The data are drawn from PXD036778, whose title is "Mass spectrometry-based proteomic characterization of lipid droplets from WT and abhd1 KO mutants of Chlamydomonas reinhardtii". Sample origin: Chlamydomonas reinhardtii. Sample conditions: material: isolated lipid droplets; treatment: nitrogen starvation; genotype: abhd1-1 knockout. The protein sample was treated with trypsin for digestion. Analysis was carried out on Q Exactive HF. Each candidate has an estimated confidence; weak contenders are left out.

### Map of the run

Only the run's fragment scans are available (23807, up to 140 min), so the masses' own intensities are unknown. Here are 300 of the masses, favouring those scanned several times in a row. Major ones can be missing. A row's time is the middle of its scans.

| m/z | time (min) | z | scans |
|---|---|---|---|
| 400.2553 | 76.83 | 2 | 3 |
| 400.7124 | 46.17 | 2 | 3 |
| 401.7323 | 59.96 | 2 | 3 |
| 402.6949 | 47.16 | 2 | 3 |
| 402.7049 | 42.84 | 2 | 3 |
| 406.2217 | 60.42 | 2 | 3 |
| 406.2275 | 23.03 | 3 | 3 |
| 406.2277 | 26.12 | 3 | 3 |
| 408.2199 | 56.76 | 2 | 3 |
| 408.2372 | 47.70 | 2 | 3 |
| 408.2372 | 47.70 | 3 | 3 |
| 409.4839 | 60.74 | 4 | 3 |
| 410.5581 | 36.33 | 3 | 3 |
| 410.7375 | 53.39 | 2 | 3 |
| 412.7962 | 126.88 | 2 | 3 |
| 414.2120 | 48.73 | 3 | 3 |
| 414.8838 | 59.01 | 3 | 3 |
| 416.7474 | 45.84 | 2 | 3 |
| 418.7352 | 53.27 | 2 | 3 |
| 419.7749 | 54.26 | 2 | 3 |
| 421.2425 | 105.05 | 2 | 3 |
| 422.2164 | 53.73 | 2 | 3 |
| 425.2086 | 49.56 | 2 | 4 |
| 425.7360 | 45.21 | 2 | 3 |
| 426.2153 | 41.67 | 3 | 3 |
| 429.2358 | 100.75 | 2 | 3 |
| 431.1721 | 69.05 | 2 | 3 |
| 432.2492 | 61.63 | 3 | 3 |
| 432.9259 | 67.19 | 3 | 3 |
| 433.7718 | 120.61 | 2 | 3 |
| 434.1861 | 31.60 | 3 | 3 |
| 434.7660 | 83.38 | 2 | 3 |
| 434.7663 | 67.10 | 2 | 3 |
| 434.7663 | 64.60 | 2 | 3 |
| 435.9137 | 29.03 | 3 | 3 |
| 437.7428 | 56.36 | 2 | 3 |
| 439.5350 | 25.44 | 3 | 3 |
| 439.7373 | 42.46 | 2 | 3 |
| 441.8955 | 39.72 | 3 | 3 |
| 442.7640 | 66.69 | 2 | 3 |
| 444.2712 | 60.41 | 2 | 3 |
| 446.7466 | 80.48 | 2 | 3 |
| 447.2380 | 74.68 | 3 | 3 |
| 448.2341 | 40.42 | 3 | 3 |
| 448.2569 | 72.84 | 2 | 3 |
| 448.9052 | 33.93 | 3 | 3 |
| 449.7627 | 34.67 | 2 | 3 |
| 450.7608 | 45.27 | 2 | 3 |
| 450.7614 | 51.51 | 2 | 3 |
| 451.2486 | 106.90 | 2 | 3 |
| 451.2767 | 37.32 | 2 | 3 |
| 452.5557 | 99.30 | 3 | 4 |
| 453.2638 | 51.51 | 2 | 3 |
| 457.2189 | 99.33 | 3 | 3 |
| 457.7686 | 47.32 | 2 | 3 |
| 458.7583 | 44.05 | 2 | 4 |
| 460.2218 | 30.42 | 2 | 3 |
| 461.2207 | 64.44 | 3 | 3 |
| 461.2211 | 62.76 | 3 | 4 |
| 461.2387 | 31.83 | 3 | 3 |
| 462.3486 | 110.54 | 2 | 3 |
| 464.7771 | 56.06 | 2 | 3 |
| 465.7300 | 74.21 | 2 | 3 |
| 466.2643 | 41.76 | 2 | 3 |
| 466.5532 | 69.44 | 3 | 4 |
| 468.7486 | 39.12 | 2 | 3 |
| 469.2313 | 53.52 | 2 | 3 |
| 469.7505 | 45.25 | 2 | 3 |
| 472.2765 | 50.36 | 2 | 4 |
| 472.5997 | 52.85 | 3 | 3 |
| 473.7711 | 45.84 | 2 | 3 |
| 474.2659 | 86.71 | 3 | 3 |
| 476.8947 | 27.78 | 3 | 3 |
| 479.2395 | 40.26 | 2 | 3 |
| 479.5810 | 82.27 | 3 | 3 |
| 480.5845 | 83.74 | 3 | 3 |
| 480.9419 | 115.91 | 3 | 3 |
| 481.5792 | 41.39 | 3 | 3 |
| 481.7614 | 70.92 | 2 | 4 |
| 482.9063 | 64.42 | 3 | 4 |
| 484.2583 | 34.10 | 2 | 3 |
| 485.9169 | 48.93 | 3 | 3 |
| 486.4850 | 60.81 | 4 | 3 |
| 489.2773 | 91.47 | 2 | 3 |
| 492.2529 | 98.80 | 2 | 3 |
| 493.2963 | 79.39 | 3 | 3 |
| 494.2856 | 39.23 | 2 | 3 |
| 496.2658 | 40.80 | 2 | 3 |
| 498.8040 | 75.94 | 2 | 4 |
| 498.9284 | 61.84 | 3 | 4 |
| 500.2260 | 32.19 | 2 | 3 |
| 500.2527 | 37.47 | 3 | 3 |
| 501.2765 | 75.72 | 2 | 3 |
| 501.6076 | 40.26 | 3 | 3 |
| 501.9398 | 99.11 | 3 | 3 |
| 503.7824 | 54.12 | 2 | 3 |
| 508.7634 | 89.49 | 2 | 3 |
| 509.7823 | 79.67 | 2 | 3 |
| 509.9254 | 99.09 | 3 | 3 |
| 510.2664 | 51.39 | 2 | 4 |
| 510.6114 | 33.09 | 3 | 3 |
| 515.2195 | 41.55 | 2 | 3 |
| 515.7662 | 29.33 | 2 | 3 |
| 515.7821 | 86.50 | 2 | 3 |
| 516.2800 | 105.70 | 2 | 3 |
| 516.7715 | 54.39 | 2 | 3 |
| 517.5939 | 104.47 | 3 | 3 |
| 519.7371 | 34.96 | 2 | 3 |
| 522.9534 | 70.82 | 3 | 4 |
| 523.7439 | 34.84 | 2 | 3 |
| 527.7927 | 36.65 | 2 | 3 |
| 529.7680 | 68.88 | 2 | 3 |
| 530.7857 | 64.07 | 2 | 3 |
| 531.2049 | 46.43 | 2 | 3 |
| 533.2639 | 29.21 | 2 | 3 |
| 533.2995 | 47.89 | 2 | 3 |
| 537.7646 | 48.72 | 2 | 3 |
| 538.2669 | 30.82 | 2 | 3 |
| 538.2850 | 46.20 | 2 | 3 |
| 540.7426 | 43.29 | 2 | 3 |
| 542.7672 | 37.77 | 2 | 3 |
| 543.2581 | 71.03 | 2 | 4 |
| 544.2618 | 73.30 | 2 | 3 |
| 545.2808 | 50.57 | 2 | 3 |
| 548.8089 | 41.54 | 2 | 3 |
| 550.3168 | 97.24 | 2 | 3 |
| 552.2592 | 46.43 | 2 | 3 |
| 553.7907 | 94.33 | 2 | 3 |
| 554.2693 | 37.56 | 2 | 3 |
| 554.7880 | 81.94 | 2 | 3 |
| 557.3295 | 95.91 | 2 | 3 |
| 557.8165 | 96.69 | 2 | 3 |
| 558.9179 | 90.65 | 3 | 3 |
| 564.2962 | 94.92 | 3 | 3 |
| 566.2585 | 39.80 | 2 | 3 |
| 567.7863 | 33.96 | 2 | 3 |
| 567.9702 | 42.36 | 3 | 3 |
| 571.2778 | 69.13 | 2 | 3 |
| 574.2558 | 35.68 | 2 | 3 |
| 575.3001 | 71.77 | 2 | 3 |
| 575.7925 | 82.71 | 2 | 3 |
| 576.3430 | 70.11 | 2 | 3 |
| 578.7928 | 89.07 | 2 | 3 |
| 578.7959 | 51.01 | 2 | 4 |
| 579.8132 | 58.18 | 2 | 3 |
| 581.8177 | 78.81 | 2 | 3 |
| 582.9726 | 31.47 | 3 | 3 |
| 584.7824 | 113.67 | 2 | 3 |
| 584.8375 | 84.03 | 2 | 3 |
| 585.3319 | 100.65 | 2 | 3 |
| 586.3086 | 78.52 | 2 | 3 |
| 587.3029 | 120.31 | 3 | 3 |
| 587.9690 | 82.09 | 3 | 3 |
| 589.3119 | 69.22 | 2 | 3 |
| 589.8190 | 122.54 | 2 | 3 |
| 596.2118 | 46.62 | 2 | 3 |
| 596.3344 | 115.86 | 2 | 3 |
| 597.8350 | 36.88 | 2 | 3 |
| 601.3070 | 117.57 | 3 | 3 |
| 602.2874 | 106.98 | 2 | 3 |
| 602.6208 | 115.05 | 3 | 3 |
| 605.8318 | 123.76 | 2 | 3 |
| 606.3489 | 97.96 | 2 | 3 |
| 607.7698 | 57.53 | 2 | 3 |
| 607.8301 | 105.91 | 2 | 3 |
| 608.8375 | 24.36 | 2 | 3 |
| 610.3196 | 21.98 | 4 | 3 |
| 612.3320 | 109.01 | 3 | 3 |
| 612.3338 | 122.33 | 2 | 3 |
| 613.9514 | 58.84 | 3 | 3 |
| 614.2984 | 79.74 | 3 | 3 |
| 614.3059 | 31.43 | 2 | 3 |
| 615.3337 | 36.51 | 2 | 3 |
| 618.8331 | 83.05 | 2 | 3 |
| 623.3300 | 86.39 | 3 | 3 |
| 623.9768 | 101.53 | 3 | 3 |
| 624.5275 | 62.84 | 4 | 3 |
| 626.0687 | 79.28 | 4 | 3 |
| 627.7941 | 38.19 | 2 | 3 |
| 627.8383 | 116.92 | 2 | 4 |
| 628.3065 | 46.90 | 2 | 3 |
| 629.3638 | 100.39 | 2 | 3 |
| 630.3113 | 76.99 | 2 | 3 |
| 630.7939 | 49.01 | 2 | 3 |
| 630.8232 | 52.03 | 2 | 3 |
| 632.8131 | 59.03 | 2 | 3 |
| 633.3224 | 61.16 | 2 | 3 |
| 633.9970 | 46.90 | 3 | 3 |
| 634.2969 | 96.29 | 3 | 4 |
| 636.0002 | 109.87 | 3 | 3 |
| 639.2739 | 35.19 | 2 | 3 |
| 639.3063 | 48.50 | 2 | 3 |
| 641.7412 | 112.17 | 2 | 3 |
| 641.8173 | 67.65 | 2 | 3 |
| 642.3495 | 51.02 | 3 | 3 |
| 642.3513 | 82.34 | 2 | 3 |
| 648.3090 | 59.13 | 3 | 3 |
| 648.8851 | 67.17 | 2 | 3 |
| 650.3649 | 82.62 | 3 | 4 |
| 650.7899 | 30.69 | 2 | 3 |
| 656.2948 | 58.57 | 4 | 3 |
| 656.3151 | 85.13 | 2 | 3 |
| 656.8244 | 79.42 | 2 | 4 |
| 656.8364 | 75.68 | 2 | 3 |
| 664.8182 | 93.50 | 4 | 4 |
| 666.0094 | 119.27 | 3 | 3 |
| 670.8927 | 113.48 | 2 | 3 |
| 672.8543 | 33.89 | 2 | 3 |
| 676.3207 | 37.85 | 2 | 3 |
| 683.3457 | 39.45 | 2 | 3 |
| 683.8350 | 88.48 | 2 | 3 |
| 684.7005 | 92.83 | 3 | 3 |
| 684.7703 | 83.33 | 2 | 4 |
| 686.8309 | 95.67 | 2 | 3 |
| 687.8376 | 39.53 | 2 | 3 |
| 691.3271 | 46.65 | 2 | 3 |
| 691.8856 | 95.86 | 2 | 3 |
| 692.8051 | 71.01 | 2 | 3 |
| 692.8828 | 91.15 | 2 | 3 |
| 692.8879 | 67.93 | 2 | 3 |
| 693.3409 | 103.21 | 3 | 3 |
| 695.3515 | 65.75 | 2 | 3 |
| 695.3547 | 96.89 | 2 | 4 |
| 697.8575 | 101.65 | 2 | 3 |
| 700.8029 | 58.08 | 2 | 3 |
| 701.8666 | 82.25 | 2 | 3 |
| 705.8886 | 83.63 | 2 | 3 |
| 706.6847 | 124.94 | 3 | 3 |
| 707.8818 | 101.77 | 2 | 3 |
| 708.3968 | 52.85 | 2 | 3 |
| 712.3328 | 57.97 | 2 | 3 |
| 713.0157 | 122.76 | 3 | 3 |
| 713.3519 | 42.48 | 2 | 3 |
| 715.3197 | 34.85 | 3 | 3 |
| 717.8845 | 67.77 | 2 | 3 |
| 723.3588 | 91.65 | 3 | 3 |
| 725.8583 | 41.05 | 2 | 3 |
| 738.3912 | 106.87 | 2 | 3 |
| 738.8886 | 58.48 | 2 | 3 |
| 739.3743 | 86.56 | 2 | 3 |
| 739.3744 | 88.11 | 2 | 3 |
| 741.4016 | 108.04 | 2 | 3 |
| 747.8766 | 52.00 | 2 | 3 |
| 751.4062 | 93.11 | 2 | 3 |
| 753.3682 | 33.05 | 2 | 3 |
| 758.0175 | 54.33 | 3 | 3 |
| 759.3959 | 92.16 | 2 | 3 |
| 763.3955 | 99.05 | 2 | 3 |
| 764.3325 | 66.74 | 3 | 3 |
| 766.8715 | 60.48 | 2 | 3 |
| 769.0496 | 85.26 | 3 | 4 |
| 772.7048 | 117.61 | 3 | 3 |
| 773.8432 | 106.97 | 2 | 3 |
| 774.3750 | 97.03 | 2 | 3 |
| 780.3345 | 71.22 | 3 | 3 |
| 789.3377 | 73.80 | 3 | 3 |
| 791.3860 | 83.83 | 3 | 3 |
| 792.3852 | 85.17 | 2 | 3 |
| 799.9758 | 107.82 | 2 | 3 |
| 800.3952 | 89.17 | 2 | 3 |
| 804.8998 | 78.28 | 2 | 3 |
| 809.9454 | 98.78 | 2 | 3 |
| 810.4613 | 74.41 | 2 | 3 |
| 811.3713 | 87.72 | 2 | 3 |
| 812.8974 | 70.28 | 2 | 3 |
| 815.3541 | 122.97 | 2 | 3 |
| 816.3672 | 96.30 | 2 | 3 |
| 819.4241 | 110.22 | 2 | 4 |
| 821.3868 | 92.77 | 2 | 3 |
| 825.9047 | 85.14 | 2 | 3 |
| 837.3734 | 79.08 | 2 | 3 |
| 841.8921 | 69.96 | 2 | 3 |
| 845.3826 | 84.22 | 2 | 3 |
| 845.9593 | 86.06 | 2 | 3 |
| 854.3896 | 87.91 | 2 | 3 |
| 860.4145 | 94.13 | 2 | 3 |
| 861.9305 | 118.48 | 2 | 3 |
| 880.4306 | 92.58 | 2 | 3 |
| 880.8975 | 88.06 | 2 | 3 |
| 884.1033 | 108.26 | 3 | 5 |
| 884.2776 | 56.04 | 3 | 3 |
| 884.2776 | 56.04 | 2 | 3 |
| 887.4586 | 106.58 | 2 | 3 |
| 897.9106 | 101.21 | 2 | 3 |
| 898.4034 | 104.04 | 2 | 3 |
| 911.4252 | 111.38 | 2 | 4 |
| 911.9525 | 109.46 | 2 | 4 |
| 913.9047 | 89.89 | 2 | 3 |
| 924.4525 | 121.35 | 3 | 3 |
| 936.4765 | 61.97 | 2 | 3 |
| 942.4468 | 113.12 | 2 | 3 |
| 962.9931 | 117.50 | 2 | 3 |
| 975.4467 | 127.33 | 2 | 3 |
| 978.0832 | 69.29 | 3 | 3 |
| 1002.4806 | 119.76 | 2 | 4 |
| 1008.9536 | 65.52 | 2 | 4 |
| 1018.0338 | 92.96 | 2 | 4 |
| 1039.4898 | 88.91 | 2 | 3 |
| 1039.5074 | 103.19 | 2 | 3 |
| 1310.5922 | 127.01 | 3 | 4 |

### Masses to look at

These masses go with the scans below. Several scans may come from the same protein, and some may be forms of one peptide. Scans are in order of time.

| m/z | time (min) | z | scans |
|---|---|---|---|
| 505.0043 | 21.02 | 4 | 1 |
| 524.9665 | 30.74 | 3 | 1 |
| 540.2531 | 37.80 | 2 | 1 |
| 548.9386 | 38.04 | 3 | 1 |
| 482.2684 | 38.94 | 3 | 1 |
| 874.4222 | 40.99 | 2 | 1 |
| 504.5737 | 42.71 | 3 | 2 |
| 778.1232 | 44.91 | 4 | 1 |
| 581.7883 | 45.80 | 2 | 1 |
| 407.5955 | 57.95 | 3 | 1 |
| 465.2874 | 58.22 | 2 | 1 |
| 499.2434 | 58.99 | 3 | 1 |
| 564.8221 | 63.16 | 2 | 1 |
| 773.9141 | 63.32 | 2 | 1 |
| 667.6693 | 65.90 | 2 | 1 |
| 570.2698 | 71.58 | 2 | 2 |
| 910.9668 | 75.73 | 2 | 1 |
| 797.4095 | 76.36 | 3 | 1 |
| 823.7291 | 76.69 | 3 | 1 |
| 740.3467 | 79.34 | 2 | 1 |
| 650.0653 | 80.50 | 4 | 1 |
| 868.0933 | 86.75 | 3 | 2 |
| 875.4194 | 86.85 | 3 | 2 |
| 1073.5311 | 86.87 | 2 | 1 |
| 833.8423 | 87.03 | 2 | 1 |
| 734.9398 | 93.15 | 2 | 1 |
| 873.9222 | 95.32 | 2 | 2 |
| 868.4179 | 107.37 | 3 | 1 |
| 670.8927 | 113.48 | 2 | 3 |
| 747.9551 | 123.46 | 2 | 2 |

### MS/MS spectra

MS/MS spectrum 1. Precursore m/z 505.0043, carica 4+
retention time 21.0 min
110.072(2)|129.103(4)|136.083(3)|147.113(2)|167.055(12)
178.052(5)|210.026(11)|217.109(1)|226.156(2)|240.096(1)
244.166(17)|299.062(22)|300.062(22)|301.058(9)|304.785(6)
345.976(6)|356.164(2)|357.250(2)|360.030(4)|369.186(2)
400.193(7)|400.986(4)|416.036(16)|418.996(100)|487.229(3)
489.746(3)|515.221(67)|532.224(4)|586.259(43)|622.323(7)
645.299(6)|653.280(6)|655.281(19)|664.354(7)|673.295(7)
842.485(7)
Sequence: ARGDDASTN(deam)GTKQQGATLPK
Conf.: 0.85
Protein: Uncharacterized protein (CHLRE_08g375350v5, A0A2K3DHN3)
Fragment assignments:
m/z 129.10: y1-H2O
m/z 147.11: y1
m/z 226.16: y2-H2O
m/z 244.17: y2
m/z 357.25: y3
m/z 400.19: b4
m/z 487.23: a5
m/z 515.22: b5
m/z 586.26: b6
m/z 645.30: a7
m/z 655.28: b7-H2O
m/z 664.35: y13-NH3^2+
m/z 673.30: b7

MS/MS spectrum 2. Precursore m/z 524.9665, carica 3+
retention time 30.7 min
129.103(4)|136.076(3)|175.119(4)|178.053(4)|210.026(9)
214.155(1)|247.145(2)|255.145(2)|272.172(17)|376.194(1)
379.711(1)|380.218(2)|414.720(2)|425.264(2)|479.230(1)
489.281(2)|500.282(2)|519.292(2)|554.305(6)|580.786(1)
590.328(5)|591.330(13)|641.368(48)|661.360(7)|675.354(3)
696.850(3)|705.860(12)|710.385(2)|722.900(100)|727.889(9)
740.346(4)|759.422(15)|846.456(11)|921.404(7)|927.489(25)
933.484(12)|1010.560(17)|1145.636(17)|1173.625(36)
Sequence: KYVVRPSSGVVEPR
Conf.: 0.90
Protein: Uncharacterized protein (CHLRE_03g196900v5, A8IWT7)
Fragment assignments:
m/z 136.08: imm. Y
m/z 175.12: y1
m/z 255.15: y2-NH3
m/z 272.17: y2
m/z 500.28: y4
m/z 519.29: prec-NH3^3+
m/z 641.37: y12^2+
m/z 722.90: y13^2+
m/z 927.49: y9

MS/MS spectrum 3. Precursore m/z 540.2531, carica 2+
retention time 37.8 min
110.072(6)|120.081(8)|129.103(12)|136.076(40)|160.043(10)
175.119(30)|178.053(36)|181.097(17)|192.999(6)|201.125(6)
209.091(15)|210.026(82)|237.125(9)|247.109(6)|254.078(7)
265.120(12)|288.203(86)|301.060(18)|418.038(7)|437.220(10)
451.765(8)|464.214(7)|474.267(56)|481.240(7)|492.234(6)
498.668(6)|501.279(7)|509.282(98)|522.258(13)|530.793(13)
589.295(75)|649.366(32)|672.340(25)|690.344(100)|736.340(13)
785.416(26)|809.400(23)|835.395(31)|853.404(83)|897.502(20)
Sequence: EPYTDADLR
Conf.: 0.99
Protein: Uncharacterized protein (CHLRE_08g375350v5, A0A2K3DHN3)
Fragment assignments:
m/z 136.08: imm. Y
m/z 175.12: y1
m/z 209.09: b2-H2O
m/z 237.13: internal YT-CO
m/z 247.11: internal YT-H2O
m/z 265.12: internal YT
m/z 288.20: y2
m/z 474.27: y4
m/z 589.30: y5
m/z 690.34: y6
m/z 835.40: y7-H2O
m/z 853.40: y7

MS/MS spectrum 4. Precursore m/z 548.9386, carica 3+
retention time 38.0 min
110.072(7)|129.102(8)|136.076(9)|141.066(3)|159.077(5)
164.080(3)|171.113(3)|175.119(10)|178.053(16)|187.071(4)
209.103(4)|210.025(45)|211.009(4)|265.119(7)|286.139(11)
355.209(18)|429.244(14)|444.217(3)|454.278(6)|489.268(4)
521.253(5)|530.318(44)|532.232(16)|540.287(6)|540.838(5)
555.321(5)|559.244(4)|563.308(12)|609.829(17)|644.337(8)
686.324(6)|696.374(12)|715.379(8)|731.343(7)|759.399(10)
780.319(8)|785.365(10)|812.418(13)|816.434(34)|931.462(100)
Sequence: ADVAATGQN(deam)GGFTVHAK
Conf.: 0.85
Protein: Phospholipid/glycerol acyltransferase domain-containing protein (CHLRE_17g707300v5, A0A2K3CPD5)
Fragment assignments:
m/z 110.07: imm. H
m/z 129.10: y1-H2O
m/z 159.08: a2
m/z 187.07: b2
m/z 286.14: b3
m/z 355.21: y3
m/z 454.28: y4
m/z 521.25: y10-H2O^2+
m/z 555.32: y5
m/z 816.43: y8
m/z 931.46: y9

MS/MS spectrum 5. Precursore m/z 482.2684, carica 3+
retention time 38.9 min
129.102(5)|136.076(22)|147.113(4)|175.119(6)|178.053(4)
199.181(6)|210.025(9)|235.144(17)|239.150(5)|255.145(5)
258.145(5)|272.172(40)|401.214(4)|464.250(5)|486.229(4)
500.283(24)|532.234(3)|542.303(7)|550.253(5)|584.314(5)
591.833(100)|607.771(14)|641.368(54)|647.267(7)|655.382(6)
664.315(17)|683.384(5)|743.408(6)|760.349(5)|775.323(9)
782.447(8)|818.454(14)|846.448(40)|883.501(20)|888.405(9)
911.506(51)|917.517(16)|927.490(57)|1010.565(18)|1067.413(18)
Compared with scan 2, the neutral mass is about 128.09 Da lighter. Recurring here: scan 2's y1, y2, y4, y9 and y12^2+.
Sequence: YVVRPSSGVVEPR
Conf.: 0.99
Protein: Uncharacterized protein (CHLRE_03g196900v5, A8IWT7)
Fragment assignments:
m/z 136.08: imm. Y
m/z 175.12: y1
m/z 235.14: a2
m/z 255.15: y2-NH3
m/z 272.17: y2
m/z 401.21: y3
m/z 464.25: y9^2+
m/z 500.28: y4
m/z 542.30: y10^2+
m/z 591.83: y11^2+
m/z 641.37: y12^2+
m/z 743.41: y7
m/z 818.45: a8
m/z 846.45: b8
m/z 927.49: y9

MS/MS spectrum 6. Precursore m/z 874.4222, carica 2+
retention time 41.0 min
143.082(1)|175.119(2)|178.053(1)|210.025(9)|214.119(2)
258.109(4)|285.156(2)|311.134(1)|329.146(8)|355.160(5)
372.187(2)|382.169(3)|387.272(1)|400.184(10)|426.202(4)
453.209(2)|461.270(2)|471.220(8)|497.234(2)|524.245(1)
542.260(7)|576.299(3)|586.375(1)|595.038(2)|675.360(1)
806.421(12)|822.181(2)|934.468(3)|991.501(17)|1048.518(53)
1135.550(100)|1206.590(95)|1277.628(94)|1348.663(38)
Sequence: AAADAAAASGGQGM(diox)AQLVR
Conf.: 0.90
Protein: Phospholipid/glycerol acyltransferase domain-containing protein (CHLRE_17g707300v5, A0A2K3CPD5)
Fragment assignments:
m/z 143.08: b2
m/z 175.12: y1
m/z 214.12: b3
m/z 258.11: internal AAD
m/z 285.16: internal AAAA
m/z 311.13: b4-H2O
m/z 329.15: b4
m/z 372.19: a5
m/z 382.17: b5-H2O
m/z 387.27: y3
m/z 400.18: b5
m/z 453.21: b6-H2O
m/z 471.22: b6
m/z 524.25: b7-H2O
m/z 542.26: b7
m/z 806.42: y7
m/z 991.50: y9
m/z 1048.52: y10
m/z 1135.55: y11
m/z 1206.59: y12
m/z 1277.63: y13
m/z 1348.66: y14

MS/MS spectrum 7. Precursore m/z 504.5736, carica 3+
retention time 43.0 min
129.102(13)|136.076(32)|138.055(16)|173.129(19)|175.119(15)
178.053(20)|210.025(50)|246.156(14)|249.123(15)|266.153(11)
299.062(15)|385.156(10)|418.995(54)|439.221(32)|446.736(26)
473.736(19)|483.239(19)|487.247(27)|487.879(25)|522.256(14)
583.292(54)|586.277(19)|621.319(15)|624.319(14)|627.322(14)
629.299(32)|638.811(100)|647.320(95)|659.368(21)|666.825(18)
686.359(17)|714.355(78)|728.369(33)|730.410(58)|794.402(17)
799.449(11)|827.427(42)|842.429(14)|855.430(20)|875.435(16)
Sequence: AM(ox)QC(cam)LFVDREAR
Conf.: 0.99
Protein: Phospholipid/glycerol acyltransferase domain-containing protein (CHLRE_17g707300v5, A0A2K3CPD5)
Fragment assignments:
m/z 175.12: y1
m/z 246.16: y2
m/z 266.15: y4^2+
m/z 446.74: y7^2+
m/z 483.24: prec-CH4SO^3+
m/z 583.29: y9^2+
m/z 629.30: y5-NH3
m/z 638.81: y10-NH3^2+
m/z 647.32: y10^2+
m/z 728.37: y6-NH3
m/z 875.44: y7-NH3

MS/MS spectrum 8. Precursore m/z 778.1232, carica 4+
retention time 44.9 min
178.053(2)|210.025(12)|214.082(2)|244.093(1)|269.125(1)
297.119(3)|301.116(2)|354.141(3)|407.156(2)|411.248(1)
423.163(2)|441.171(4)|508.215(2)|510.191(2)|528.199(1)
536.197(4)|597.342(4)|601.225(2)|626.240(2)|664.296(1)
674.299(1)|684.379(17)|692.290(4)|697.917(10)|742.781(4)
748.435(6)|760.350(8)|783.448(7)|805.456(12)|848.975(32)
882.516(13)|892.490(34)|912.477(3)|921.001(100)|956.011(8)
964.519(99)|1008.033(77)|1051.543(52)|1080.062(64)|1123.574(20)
Sequence: EAGGGSSSGSSSGSSSGSSNTGTRVVVVSSVVHR
Conf.: 0.90
Protein: Uncharacterized protein (CHLRE_08g375350v5, A0A2K3DHN3)
Fragment assignments:
m/z 297.12: b4-H2O
m/z 354.14: b5-H2O
m/z 411.25: y3
m/z 441.17: b6-H2O
m/z 528.20: b7-H2O
m/z 597.34: y5
m/z 684.38: y6
m/z 697.92: y13^2+
m/z 748.44: y14^2+
m/z 783.45: y7
m/z 805.46: y15^2+
m/z 848.98: y16^2+
m/z 882.52: y8
m/z 892.49: y17^2+
m/z 912.48: y18-NH3^2+
m/z 921.00: y18^2+
m/z 956.01: y19-NH3^2+
m/z 964.52: y19^2+
m/z 1008.03: y20^2+
m/z 1051.54: y21^2+
m/z 1080.06: y22^2+
m/z 1123.57: y23^2+

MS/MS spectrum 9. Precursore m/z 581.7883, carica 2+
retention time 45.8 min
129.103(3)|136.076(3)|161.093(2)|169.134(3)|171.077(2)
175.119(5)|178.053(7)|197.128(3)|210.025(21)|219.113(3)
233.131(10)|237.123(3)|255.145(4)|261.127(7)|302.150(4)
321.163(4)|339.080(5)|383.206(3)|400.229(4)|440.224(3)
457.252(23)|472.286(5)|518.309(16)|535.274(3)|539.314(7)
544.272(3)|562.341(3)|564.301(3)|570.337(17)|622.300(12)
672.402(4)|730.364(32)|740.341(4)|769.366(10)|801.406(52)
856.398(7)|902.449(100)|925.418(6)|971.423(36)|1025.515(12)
Sequence: M(ox)LTAC(cam)LGPAGR
Conf.: 0.99
Protein: Uncharacterized protein (CHLRE_08g375350v5, A0A2K3DHN3)
Fragment assignments:
m/z 175.12: y1
m/z 197.13: b2-CH4SO
m/z 233.13: a2
m/z 261.13: b2
m/z 383.21: y4-NH3
m/z 400.23: y4
m/z 440.22: y5-NH3
m/z 457.25: y5
m/z 570.34: y6
m/z 730.36: y7
m/z 801.41: y8
m/z 902.45: y9

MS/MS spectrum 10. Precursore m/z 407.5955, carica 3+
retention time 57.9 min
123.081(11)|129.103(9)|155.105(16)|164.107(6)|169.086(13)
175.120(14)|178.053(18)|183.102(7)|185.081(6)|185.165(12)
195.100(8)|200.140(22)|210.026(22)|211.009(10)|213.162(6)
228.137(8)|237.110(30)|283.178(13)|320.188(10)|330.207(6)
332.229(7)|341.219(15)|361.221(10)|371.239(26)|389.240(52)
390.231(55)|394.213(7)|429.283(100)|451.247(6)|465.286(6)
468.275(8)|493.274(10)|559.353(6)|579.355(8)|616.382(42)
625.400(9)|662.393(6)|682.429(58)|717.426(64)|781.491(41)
Sequence: NILVVGPVPGKK
Conf.: 0.99
Protein: Cytochrome f (petA, P23577)
Fragment assignments:
m/z 129.10: y1-H2O
m/z 200.14: a2
m/z 228.14: b2
m/z 283.18: internal PGK
m/z 332.23: y3
m/z 341.22: b3
m/z 429.28: y4
m/z 579.36: b6-NH3
m/z 625.40: y6
m/z 682.43: y7
m/z 781.49: y8

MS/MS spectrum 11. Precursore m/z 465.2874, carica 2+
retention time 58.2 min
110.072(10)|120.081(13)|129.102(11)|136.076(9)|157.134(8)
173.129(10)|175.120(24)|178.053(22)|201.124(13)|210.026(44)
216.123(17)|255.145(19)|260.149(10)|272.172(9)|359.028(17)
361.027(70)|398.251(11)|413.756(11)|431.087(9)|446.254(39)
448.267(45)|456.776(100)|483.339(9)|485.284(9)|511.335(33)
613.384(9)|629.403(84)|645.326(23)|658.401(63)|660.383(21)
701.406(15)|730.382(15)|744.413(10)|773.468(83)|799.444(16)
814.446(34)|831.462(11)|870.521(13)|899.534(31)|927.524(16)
Sequence: AAVRLFPR
Conf.: 0.98
Protein: Uncharacterized protein (CHLRE_06g266300v5, A0A2K3DN26)
Fragment assignments:
m/z 120.08: imm. F
m/z 175.12: y1
m/z 255.15: y2-NH3
m/z 272.17: y2
m/z 398.25: b4
m/z 456.78: prec-NH3^2+
m/z 483.34: a5
m/z 511.34: b5
m/z 658.40: b6

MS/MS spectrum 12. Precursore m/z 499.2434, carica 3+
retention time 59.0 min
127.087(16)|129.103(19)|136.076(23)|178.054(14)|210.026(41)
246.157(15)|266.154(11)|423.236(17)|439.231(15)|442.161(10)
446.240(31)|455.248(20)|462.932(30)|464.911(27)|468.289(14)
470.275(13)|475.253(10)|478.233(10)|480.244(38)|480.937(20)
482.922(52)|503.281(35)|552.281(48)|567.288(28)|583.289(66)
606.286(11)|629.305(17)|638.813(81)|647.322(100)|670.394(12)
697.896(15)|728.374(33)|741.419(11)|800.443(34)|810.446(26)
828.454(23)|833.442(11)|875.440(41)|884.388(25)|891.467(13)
Compared with scan 7, the neutral mass is about 15.99 Da lighter. Shared peaks include that scan's y2, y4^2+, y9^2+ and y10^2+.
Sequence: AMQC(cam)LFVDREAR
Conf.: 0.90
Protein: Phospholipid/glycerol acyltransferase domain-containing protein (CHLRE_17g707300v5, A0A2K3CPD5)
Fragment assignments:
m/z 246.16: y2
m/z 266.15: y4^2+
m/z 475.25: internal LFVD
m/z 503.28: y8^2+
m/z 583.29: y9^2+
m/z 629.31: y5-NH3
m/z 638.81: y10-NH3^2+
m/z 647.32: y10^2+
m/z 728.37: y6-NH3
m/z 875.44: y7-NH3

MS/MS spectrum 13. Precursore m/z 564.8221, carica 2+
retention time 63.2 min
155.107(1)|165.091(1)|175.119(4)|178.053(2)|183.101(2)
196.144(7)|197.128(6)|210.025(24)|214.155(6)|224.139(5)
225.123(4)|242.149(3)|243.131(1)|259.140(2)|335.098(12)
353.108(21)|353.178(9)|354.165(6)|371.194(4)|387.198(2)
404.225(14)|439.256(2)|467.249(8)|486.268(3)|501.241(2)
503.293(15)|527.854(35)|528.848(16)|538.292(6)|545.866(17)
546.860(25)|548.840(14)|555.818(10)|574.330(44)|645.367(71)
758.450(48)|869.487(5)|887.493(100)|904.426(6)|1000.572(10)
Sequence: QLELAAVGATR
Conf.: 0.99
Protein: BAP29/BAP31 transmembrane domain-containing protein (CHLRE_01g018600v5, A0A2K3E5Z9)
Fragment assignments:
m/z 175.12: y1
m/z 214.16: a2
m/z 224.14: b2-H2O
m/z 225.12: b2-NH3
m/z 242.15: b2
m/z 243.13: internal LE
m/z 259.14: y2-NH3
m/z 353.18: b3-H2O
m/z 354.17: b3-NH3
m/z 371.19: b3
m/z 387.20: y4-NH3
m/z 404.23: y4
m/z 467.25: b4-NH3
m/z 486.27: y5-NH3
m/z 503.29: y5
m/z 555.82: prec-H2O^2+
m/z 574.33: y6
m/z 645.37: y7
m/z 758.45: y8
m/z 869.49: y9-H2O
m/z 887.49: y9
m/z 1000.57: y10

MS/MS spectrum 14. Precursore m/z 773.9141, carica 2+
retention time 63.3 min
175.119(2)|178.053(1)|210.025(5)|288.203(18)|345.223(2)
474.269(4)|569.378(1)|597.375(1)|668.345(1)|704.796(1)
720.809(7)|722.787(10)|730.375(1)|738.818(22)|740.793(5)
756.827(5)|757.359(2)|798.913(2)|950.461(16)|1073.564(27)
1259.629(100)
Relative to scan 3, the neutral mass is about 467.32 Da heavier. Recurring here: that scan's y1, y2 and y4.
Sequence: LVVREPYTDADLR
Conf.: 0.90
Protein: Uncharacterized protein (CHLRE_08g375350v5, A0A2K3DHN3)
Fragment assignments:
m/z 175.12: y1
m/z 288.20: y2
m/z 474.27: y4
m/z 569.38: a5
m/z 597.38: b5
m/z 950.46: y8
m/z 1073.56: b9
m/z 1259.63: b11

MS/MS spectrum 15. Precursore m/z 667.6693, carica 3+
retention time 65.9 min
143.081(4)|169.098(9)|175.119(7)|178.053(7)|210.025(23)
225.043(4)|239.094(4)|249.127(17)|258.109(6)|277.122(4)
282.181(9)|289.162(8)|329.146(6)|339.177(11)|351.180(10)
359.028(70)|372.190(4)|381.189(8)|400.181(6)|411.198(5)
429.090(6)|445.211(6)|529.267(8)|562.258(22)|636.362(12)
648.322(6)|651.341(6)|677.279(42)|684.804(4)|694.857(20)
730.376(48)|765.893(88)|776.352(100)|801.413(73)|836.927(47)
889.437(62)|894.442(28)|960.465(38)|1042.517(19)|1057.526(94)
Compared with scan 6, this peptide measures about 253.16 Da heavier. Recurring here: that scan's b2, b4, b5 and y1.
Sequence: AAADAAAASGGQGMAQLVRER
Conf.: 0.90
Protein: Phospholipid/glycerol acyltransferase domain-containing protein (CHLRE_17g707300v5, A0A2K3CPD5)
Fragment assignments:
m/z 143.08: b2
m/z 175.12: y1
m/z 258.11: internal AAD
m/z 329.15: b4
m/z 372.19: a5
m/z 400.18: b5
m/z 651.34: y12^2+
m/z 694.86: y13^2+
m/z 730.38: y14^2+
m/z 765.89: y15^2+
m/z 801.41: y16^2+
m/z 836.93: y17^2+
m/z 894.44: y18^2+

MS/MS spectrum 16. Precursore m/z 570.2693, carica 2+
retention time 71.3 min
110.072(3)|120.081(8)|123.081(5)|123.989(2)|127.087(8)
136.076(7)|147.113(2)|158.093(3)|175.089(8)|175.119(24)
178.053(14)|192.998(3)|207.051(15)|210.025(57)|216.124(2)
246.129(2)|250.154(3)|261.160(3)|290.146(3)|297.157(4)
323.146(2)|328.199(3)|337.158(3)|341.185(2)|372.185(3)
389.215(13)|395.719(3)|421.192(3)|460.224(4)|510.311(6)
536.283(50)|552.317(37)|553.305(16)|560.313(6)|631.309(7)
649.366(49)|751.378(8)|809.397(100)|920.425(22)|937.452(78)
Sequence: AMQC(cam)LFVDR
Conf.: 0.99
Protein: Phospholipid/glycerol acyltransferase domain-containing protein (CHLRE_17g707300v5, A0A2K3CPD5)
Fragment assignments:
m/z 120.08: imm. F
m/z 158.09: y1-NH3
m/z 175.09: a2
m/z 175.12: y1
m/z 261.16: internal LF
m/z 290.15: y2
m/z 372.19: y3-NH3
m/z 389.22: y3
m/z 421.19: internal C(cam)LF
m/z 460.22: y7-H2O^2+
m/z 536.28: y4
m/z 649.37: y5
m/z 809.40: y6
m/z 920.43: y7-NH3
m/z 937.45: y7

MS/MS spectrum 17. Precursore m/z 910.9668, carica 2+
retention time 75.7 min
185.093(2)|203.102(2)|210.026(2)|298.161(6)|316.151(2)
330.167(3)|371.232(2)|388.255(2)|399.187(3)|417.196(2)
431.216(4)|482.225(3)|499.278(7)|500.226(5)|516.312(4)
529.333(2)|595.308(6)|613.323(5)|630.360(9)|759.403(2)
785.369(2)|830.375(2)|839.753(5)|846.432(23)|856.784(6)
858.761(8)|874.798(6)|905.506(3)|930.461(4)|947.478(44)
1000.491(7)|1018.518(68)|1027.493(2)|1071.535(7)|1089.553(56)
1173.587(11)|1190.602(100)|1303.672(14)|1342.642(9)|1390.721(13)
Sequence: TTLDSLTAATSENQQLK
Conf.: 0.99
Protein: Uncharacterized protein (CHLRE_03g196900v5, A8IWT7)
Fragment assignments:
m/z 185.09: b2-H2O
m/z 203.10: b2
m/z 316.15: internal LDS
m/z 330.17: internal TLD
m/z 371.23: y3-NH3
m/z 388.26: y3
m/z 417.20: internal TLDS
m/z 431.22: b4
m/z 516.31: y4
m/z 613.32: b6-H2O
m/z 630.36: y5
m/z 759.40: y6
m/z 846.43: y7
m/z 930.46: y8-NH3
m/z 947.48: y8
m/z 1018.52: y9
m/z 1071.54: y10-H2O
m/z 1089.55: y10
m/z 1173.59: y11-NH3
m/z 1190.60: y11
m/z 1303.67: y12
m/z 1390.72: y13

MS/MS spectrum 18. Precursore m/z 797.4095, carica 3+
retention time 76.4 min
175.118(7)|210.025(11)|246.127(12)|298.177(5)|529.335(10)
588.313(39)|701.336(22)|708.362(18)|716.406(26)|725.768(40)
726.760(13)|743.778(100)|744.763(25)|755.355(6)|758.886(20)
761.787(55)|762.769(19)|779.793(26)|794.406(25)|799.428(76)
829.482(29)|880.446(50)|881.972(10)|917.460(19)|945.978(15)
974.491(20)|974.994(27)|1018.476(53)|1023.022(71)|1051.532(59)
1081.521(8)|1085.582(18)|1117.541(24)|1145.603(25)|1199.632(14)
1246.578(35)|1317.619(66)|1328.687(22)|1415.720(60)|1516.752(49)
Against scan 17, the neutral mass is about 569.29 Da heavier. Shifted by that mass: scan 17's y5 to 1199.63 (y10 here), y6 to 1328.69 (y11 here), y7 to 1415.72 (y12 here), y8 to 1516.75 (y13 here).
Sequence: TTLDSLTAATSENQQLKGQVER
Conf.: 0.90
Protein: Uncharacterized protein (CHLRE_03g196900v5, A8IWT7)
Fragment assignments:
m/z 175.12: y1
m/z 298.18: b3-H2O
m/z 588.31: y5
m/z 708.36: y12^2+
m/z 716.41: y6
m/z 758.89: y13^2+
m/z 794.41: y14^2+
m/z 829.48: y7
m/z 880.45: y16^2+
m/z 1199.63: y10
m/z 1328.69: y11
m/z 1415.72: y12
m/z 1516.75: y13

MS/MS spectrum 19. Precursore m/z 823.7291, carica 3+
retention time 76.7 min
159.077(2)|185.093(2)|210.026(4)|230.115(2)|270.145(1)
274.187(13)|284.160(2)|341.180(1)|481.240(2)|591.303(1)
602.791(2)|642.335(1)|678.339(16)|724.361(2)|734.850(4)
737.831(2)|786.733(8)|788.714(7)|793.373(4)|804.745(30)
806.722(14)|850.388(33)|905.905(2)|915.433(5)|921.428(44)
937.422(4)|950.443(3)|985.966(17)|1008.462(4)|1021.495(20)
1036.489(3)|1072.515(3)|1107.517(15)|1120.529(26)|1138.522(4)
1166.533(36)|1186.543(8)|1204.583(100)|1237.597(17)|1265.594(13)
Sequence: SAAPTAAATSVSEVPSVAGDSTTDVR with a sodium ion in place of a proton (+21.982 Da) (unlocalised)
Conf.: 0.90
Protein: Uncharacterized protein (CHLRE_03g196900v5, A8IWT7)
Fragment assignments:
m/z 159.08: b2
m/z 185.09: internal PS
m/z 230.12: b3
m/z 270.15: internal APT
m/z 274.19: y2
m/z 284.16: internal VPS
m/z 341.18: internal AAPT
m/z 481.24: b6-H2O
m/z 591.30: y5
m/z 602.79: y12^2+
m/z 678.34: y6
m/z 724.36: b9-H2O
m/z 793.37: y7
m/z 850.39: y8
m/z 921.43: y9
m/z 950.44: y19^2+
m/z 985.97: y20^2+
m/z 1021.50: y21^2+
m/z 1107.52: y11
m/z 1120.53: y23^2+
m/z 1166.53: b13
m/z 1204.58: y12
m/z 1237.60: a14
m/z 1265.59: b14

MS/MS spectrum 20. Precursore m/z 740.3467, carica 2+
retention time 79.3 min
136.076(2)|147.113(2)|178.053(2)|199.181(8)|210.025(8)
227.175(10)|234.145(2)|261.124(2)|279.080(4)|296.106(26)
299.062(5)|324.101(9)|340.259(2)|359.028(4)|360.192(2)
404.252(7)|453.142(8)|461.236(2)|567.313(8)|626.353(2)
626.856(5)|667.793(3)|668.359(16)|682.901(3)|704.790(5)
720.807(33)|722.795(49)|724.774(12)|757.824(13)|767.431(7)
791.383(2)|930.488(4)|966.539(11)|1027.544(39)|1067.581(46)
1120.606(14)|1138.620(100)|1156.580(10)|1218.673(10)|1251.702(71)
Sequence: C(cam)YEPYVTYGLSK
Conf.: 0.99
Protein: Uncharacterized protein (CHLRE_08g375350v5, A0A2K3DHN3)
Fragment assignments:
m/z 136.08: imm. Y
m/z 147.11: y1
m/z 234.15: y2
m/z 296.11: a2
m/z 324.10: b2
m/z 360.19: internal PYV
m/z 404.25: y4
m/z 453.14: b3
m/z 461.24: internal PYVT
m/z 567.31: y5
m/z 668.36: y6
m/z 767.43: y7
m/z 930.49: y8
m/z 1027.54: y9
m/z 1156.58: y10
Probably co-isolated: ILIATTNRTFSIK, 2+, precursor 739.44. Ions: b2 227.18, b3 340.26, y8 966.54, y9 1067.58, y10 1138.62, y11 1251.70

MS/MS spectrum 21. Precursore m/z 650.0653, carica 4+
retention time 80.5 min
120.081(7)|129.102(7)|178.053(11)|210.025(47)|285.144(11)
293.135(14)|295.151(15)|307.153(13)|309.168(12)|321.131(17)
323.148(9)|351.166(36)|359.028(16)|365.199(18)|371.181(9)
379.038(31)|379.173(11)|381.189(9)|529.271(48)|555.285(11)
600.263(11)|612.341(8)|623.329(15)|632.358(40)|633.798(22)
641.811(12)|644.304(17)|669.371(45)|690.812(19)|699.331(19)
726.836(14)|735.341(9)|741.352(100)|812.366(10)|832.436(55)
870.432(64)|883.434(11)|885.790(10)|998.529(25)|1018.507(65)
Sequence: QHSPDGTKEAFQAAVFAAPDGPEAR
Conf.: 0.90
Protein: Uncharacterized protein (CHLRE_09g411300v5, A0A2K3DFL2)
Fragment assignments:
m/z 120.08: imm. F
m/z 351.17: b10^3+
m/z 371.18: y7^2+
m/z 529.27: y5
m/z 644.30: y6
m/z 690.81: b13-NH3^2+
m/z 699.33: b13^2+
m/z 741.35: y7
m/z 883.43: y9

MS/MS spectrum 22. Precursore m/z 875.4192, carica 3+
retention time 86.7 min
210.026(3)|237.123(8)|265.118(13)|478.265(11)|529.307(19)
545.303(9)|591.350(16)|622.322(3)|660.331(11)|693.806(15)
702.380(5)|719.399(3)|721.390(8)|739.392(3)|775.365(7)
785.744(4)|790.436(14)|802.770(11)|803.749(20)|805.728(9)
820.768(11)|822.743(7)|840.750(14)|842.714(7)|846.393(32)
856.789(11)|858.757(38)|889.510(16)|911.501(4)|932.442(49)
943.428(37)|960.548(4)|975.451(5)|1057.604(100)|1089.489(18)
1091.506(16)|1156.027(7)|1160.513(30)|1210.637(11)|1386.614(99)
Sequence: no reliable match

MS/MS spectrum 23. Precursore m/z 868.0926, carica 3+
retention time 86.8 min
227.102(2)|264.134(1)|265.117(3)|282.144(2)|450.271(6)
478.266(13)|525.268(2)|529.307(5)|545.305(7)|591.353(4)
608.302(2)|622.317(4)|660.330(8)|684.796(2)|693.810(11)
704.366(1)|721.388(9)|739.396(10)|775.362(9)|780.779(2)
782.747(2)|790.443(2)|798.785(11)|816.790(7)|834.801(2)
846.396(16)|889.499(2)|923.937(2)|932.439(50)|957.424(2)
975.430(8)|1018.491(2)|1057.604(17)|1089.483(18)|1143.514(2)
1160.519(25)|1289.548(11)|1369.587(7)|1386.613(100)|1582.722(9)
Sequence: VTIEGPAAPPSPVPEANEADDEAVAR
Conf.: 0.90
Protein: Uncharacterized protein (CHLRE_03g196900v5, A8IWT7)
Fragment assignments:
m/z 227.10: internal PE
m/z 264.13: internal PPS-H2O
m/z 282.14: internal PPS
m/z 478.27: internal PPSPV
m/z 545.31: y5
m/z 608.30: internal PVPEAN
m/z 660.33: y6
m/z 693.81: y13^2+
m/z 721.39: b8-H2O
m/z 739.40: b8
m/z 775.36: y7
m/z 846.40: y8
m/z 932.44: y18^2+
m/z 957.42: y9-H2O
m/z 975.43: y9
m/z 1089.48: y10
m/z 1160.52: y11
m/z 1289.55: y12
m/z 1369.59: y13-NH3
m/z 1386.61: y13
m/z 1582.72: y15

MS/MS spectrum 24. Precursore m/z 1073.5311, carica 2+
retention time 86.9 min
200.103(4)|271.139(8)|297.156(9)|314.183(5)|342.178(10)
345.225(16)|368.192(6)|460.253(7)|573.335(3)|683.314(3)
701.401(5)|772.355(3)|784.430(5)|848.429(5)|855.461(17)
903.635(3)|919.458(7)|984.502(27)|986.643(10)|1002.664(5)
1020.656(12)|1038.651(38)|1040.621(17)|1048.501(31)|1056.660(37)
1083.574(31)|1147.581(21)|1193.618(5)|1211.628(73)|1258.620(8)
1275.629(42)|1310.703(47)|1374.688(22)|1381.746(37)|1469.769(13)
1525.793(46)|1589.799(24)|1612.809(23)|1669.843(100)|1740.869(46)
Sequence: AAGAAAGSGSAVQVEAM(ox)QLDLGR
Conf.: 0.99
Protein: Uncharacterized protein (CHLRE_08g375350v5, A0A2K3DHN3)
Fragment assignments:
m/z 200.10: b3
m/z 271.14: b4
m/z 314.18: a5
m/z 342.18: b5
m/z 345.23: y3
m/z 460.25: y4
m/z 573.34: y5
m/z 683.31: b10-H2O
m/z 701.40: y6
m/z 772.36: b11
m/z 784.43: y7-CH4SO
m/z 848.43: y7
m/z 919.46: y8
m/z 1048.50: y9
m/z 1083.57: y10-CH4SO
m/z 1147.58: y10
m/z 1258.62: y11-NH3
m/z 1275.63: y11
m/z 1310.70: y12-CH4SO
m/z 1374.69: y12
m/z 1381.75: y13-CH4SO
m/z 1525.79: y15-CH4SO
m/z 1589.80: y15
m/z 1669.84: y17-CH4SO

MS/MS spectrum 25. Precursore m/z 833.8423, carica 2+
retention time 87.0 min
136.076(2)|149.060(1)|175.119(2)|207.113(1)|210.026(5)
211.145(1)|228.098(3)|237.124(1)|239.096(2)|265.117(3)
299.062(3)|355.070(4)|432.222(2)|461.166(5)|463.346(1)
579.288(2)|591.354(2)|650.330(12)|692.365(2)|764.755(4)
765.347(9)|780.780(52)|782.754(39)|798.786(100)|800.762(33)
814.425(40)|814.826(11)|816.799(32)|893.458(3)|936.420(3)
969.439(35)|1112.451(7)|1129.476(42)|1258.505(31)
Sequence: SSAYEC(cam)GFDAFGEAR
Conf.: 0.99
Protein: NADH-ubiquinone oxidoreductase chain 3 (CHLRE_08g378900v5, Q6V502)
Fragment assignments:
m/z 136.08: imm. Y
m/z 175.12: y1
m/z 228.10: b3-H2O
m/z 432.22: y4
m/z 579.29: y5
m/z 650.33: y6
m/z 765.35: y7
m/z 969.44: y9
m/z 1112.45: y10-NH3
m/z 1129.48: y10
m/z 1258.51: y11

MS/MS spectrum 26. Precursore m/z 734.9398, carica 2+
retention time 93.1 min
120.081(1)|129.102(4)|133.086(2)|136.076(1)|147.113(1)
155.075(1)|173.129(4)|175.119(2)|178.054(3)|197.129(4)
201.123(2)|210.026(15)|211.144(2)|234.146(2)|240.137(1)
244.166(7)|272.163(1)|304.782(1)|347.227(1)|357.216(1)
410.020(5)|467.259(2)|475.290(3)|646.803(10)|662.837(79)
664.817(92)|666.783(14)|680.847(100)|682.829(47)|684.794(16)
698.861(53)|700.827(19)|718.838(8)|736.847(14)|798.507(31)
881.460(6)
Sequence: KEVSNLPLIGAISK
Conf.: 0.90
Protein: Phospholipid/glycerol acyltransferase domain-containing protein (CHLRE_17g707300v5, A0A2K3CPD5)
Fragment assignments:
m/z 129.10: y1-H2O
m/z 147.11: y1
m/z 234.15: y2
m/z 240.14: b2-H2O
m/z 347.23: y3
m/z 357.22: b3
m/z 475.29: y5
m/z 798.51: y8

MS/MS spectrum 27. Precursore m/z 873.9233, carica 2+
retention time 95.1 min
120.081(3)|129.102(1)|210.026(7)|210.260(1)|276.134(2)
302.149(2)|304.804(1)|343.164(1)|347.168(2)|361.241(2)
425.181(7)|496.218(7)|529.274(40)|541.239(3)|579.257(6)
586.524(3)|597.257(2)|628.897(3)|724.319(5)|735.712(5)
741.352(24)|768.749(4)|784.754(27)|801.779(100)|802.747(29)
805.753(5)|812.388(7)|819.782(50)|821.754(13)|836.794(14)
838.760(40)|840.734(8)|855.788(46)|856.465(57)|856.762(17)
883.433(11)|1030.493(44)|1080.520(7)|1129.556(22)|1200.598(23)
Against scan 21, the neutral mass is about 850.40 Da lighter. Recurring here: that scan's y5, y7 and y9.
Sequence: EAFQAAVFAAPDGPEAR
Conf.: 0.90
Protein: Uncharacterized protein (CHLRE_09g411300v5, A0A2K3DFL2)
Fragment assignments:
m/z 120.08: imm. F
m/z 347.17: internal AFQ
m/z 529.27: y5
m/z 724.32: y7-NH3
m/z 741.35: y7
m/z 812.39: y8
m/z 883.43: y9
m/z 1030.49: y10
m/z 1129.56: y11
m/z 1200.60: y12

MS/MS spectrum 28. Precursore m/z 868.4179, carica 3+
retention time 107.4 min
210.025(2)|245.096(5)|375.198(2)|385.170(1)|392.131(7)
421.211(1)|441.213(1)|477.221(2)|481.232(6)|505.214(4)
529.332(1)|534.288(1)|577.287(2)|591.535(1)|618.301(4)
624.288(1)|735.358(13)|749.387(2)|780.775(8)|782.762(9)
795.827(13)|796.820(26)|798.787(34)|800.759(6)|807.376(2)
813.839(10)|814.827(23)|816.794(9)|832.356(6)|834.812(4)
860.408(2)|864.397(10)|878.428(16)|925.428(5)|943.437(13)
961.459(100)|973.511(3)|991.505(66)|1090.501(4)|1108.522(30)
Sequence: KYELGSAELPM(ox)M(ox)LFPEGTTTNNK
Conf.: 0.99
Protein: Phospholipid/glycerol acyltransferase domain-containing protein (CHLRE_17g707300v5, A0A2K3CPD5)
Fragment assignments:
m/z 245.10: internal PM(ox)
m/z 375.20: y3
m/z 385.17: internal PEGT
m/z 392.13: internal PM(ox)M(ox)
m/z 421.21: b3
m/z 481.23: y9^2+
m/z 505.21: internal LPM(ox)M(ox)
m/z 534.29: b4
m/z 577.29: y5
m/z 618.30: b11^2+
m/z 735.36: y7
m/z 749.39: b7
m/z 860.41: b8-H2O
m/z 864.40: y8
m/z 878.43: b8
m/z 943.44: y9-H2O
m/z 961.46: y9
m/z 973.51: b9-H2O
m/z 991.51: b9
m/z 1090.50: y10-H2O
m/z 1108.52: y10

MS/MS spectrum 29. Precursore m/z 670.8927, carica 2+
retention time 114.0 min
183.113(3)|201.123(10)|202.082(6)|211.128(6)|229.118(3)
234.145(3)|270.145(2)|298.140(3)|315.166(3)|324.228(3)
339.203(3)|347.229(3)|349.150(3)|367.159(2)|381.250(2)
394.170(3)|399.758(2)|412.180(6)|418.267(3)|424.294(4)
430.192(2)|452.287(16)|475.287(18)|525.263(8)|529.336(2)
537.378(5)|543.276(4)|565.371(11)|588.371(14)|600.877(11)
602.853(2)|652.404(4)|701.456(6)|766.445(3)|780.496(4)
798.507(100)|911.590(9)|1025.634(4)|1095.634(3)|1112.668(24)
Compared with scan 26, this peptide measures about 128.09 Da lighter. Shared peaks include scan 26's y2, y3, y5 and y8. Moved by the same mass: that scan's b3 to 229.12 (b2 here).
Sequence: EVSNLPLIGAISK
Conf.: 0.99
Protein: Phospholipid/glycerol acyltransferase domain-containing protein (CHLRE_17g707300v5, A0A2K3CPD5)
Fragment assignments:
m/z 201.12: a2
m/z 202.08: internal SN
m/z 229.12: b2
m/z 234.15: y2
m/z 298.14: b3-H2O
m/z 315.17: internal SNL
m/z 324.23: internal LPL
m/z 347.23: y3
m/z 381.25: internal PLIG
m/z 399.76: y8^2+
m/z 412.18: b4-H2O
m/z 418.27: y4
m/z 430.19: b4
m/z 452.29: internal PLIGA
m/z 475.29: y5
m/z 525.26: b5-H2O
m/z 543.28: b5
m/z 565.37: internal PLIGAI
m/z 588.37: y6
m/z 701.46: y7
m/z 780.50: y8-H2O
m/z 798.51: y8
m/z 911.59: y9
m/z 1025.63: y10
m/z 1095.63: y11-NH3
m/z 1112.67: y11

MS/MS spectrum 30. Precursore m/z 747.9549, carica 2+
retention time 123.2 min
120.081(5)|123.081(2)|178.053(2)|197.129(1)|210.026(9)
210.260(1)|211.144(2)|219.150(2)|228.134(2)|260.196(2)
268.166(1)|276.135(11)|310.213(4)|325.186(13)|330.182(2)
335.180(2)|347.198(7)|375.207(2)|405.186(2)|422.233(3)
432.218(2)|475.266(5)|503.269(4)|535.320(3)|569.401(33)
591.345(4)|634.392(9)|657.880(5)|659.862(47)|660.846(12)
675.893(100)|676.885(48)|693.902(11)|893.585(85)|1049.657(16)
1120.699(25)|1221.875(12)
Sequence: GAFVAGVPVQPLVLK
Conf.: 0.99
Protein: Phospholipid/glycerol acyltransferase domain-containing protein (CHLRE_17g707300v5, A0A2K3CPD5)
Fragment assignments:
m/z 120.08: imm. F
m/z 228.13: internal VAG
m/z 260.20: y2
m/z 276.14: b3
m/z 310.21: internal PLV
m/z 325.19: internal PVQ
m/z 375.21: b4
m/z 475.27: a6
m/z 503.27: b6
m/z 569.40: y5
m/z 634.39: internal PVQPLV
m/z 893.59: y8
m/z 1049.66: y10
m/z 1120.70: y11

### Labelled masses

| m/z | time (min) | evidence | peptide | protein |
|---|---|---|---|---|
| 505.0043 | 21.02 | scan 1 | ARGDDASTN(deam)GTKQQGATLPK | Uncharacterized protein (A0A2K3DHN3) |
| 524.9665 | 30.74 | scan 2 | KYVVRPSSGVVEPR | Uncharacterized protein (A8IWT7) |
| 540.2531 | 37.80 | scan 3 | EPYTDADLR | Uncharacterized protein (A0A2K3DHN3) |
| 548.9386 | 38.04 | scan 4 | ADVAATGQN(deam)GGFTVHAK | Phospholipid/glycerol acyltransferase domain-containing protein (A0A2K3CPD5) |
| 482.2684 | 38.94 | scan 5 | YVVRPSSGVVEPR | Uncharacterized protein (A8IWT7) |
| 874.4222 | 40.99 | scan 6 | AAADAAAASGGQGM(diox)AQLVR | Phospholipid/glycerol acyltransferase domain-containing protein (A0A2K3CPD5) |
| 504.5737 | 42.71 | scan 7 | AM(ox)QC(cam)LFVDREAR | Phospholipid/glycerol acyltransferase domain-containing protein (A0A2K3CPD5) |
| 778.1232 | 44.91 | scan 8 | EAGGGSSSGSSSGSSSGSSNTGTRVVVVSSVVHR | Uncharacterized protein (A0A2K3DHN3) |
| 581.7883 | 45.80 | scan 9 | M(ox)LTAC(cam)LGPAGR | Uncharacterized protein (A0A2K3DHN3) |
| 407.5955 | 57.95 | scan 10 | NILVVGPVPGKK | petA |
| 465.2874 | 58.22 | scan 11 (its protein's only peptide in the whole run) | AAVRLFPR | Uncharacterized protein (A0A2K3DN26) (rests on one peptide) |
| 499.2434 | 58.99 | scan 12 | AMQC(cam)LFVDREAR | Phospholipid/glycerol acyltransferase domain-containing protein (A0A2K3CPD5) |
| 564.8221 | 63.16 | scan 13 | QLELAAVGATR | BAP29/BAP31 transmembrane domain-containing protein (A0A2K3E5Z9) |
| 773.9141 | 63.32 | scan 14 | LVVREPYTDADLR | Uncharacterized protein (A0A2K3DHN3) |
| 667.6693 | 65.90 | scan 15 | AAADAAAASGGQGMAQLVRER | Phospholipid/glycerol acyltransferase domain-containing protein (A0A2K3CPD5) |
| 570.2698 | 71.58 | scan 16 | AMQC(cam)LFVDR | Phospholipid/glycerol acyltransferase domain-containing protein (A0A2K3CPD5) |
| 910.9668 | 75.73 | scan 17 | TTLDSLTAATSENQQLK | Uncharacterized protein (A8IWT7) |
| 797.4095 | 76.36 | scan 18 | TTLDSLTAATSENQQLKGQVER | Uncharacterized protein (A8IWT7) |
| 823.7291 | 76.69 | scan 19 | SAAPTAAATSVSEVPSVAGDSTTDVR + a sodium ion in place of a proton (+21.982 Da) (site open) | Uncharacterized protein (A8IWT7) |
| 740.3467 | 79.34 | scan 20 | C(cam)YEPYVTYGLSK | Uncharacterized protein (A0A2K3DHN3) |
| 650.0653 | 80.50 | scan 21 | QHSPDGTKEAFQAAVFAAPDGPEAR | Uncharacterized protein (A0A2K3DFL2) |
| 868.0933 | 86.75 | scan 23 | VTIEGPAAPPSPVPEANEADDEAVAR | Uncharacterized protein (A8IWT7) |
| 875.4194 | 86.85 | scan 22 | unknown | - |
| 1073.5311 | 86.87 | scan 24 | AAGAAAGSGSAVQVEAM(ox)QLDLGR | Uncharacterized protein (A0A2K3DHN3) |
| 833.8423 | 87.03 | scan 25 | SSAYEC(cam)GFDAFGEAR | NADH-ubiquinone oxidoreductase chain 3 (Q6V502) |
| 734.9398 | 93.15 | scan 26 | KEVSNLPLIGAISK | Phospholipid/glycerol acyltransferase domain-containing protein (A0A2K3CPD5) |
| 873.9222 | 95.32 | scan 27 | EAFQAAVFAAPDGPEAR | Uncharacterized protein (A0A2K3DFL2) |
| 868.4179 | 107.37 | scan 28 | KYELGSAELPM(ox)M(ox)LFPEGTTTNNK | Phospholipid/glycerol acyltransferase domain-containing protein (A0A2K3CPD5) |
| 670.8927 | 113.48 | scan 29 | EVSNLPLIGAISK | Phospholipid/glycerol acyltransferase domain-containing protein (A0A2K3CPD5) |
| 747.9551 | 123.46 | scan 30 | GAFVAGVPVQPLVLK | Phospholipid/glycerol acyltransferase domain-containing protein (A0A2K3CPD5) |

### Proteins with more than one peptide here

- Scans 1, 3, 8, 9, 14, 20 and 24: 7 peptides of Uncharacterized protein (CHLRE_08g375350v5, A0A2K3DHN3). These scans cover residues 2-21, 65-77, 144-166, 237-270, 284-295 and 408-418 of its 462 residues.
- Scans 2, 5, 17, 18, 19 and 23: 6 peptides of Uncharacterized protein (CHLRE_03g196900v5, A8IWT7). These scans cover residues 51-64, 123-174 and 177-198 of its 257 residues.
- Scans 4, 6, 7, 12, 15, 16, 26, 28, 29 and 30: 9 peptides of Phospholipid/glycerol acyltransferase domain-containing protein (CHLRE_17g707300v5, A0A2K3CPD5). These scans cover residues 156-181, 192-212, 216-238, 246-260 and 368-384 of its 386 residues.
- Scans 21 and 27: 2 peptides of Uncharacterized protein (CHLRE_09g411300v5, A0A2K3DFL2). These scans cover residues 107-131 of its 369 residues.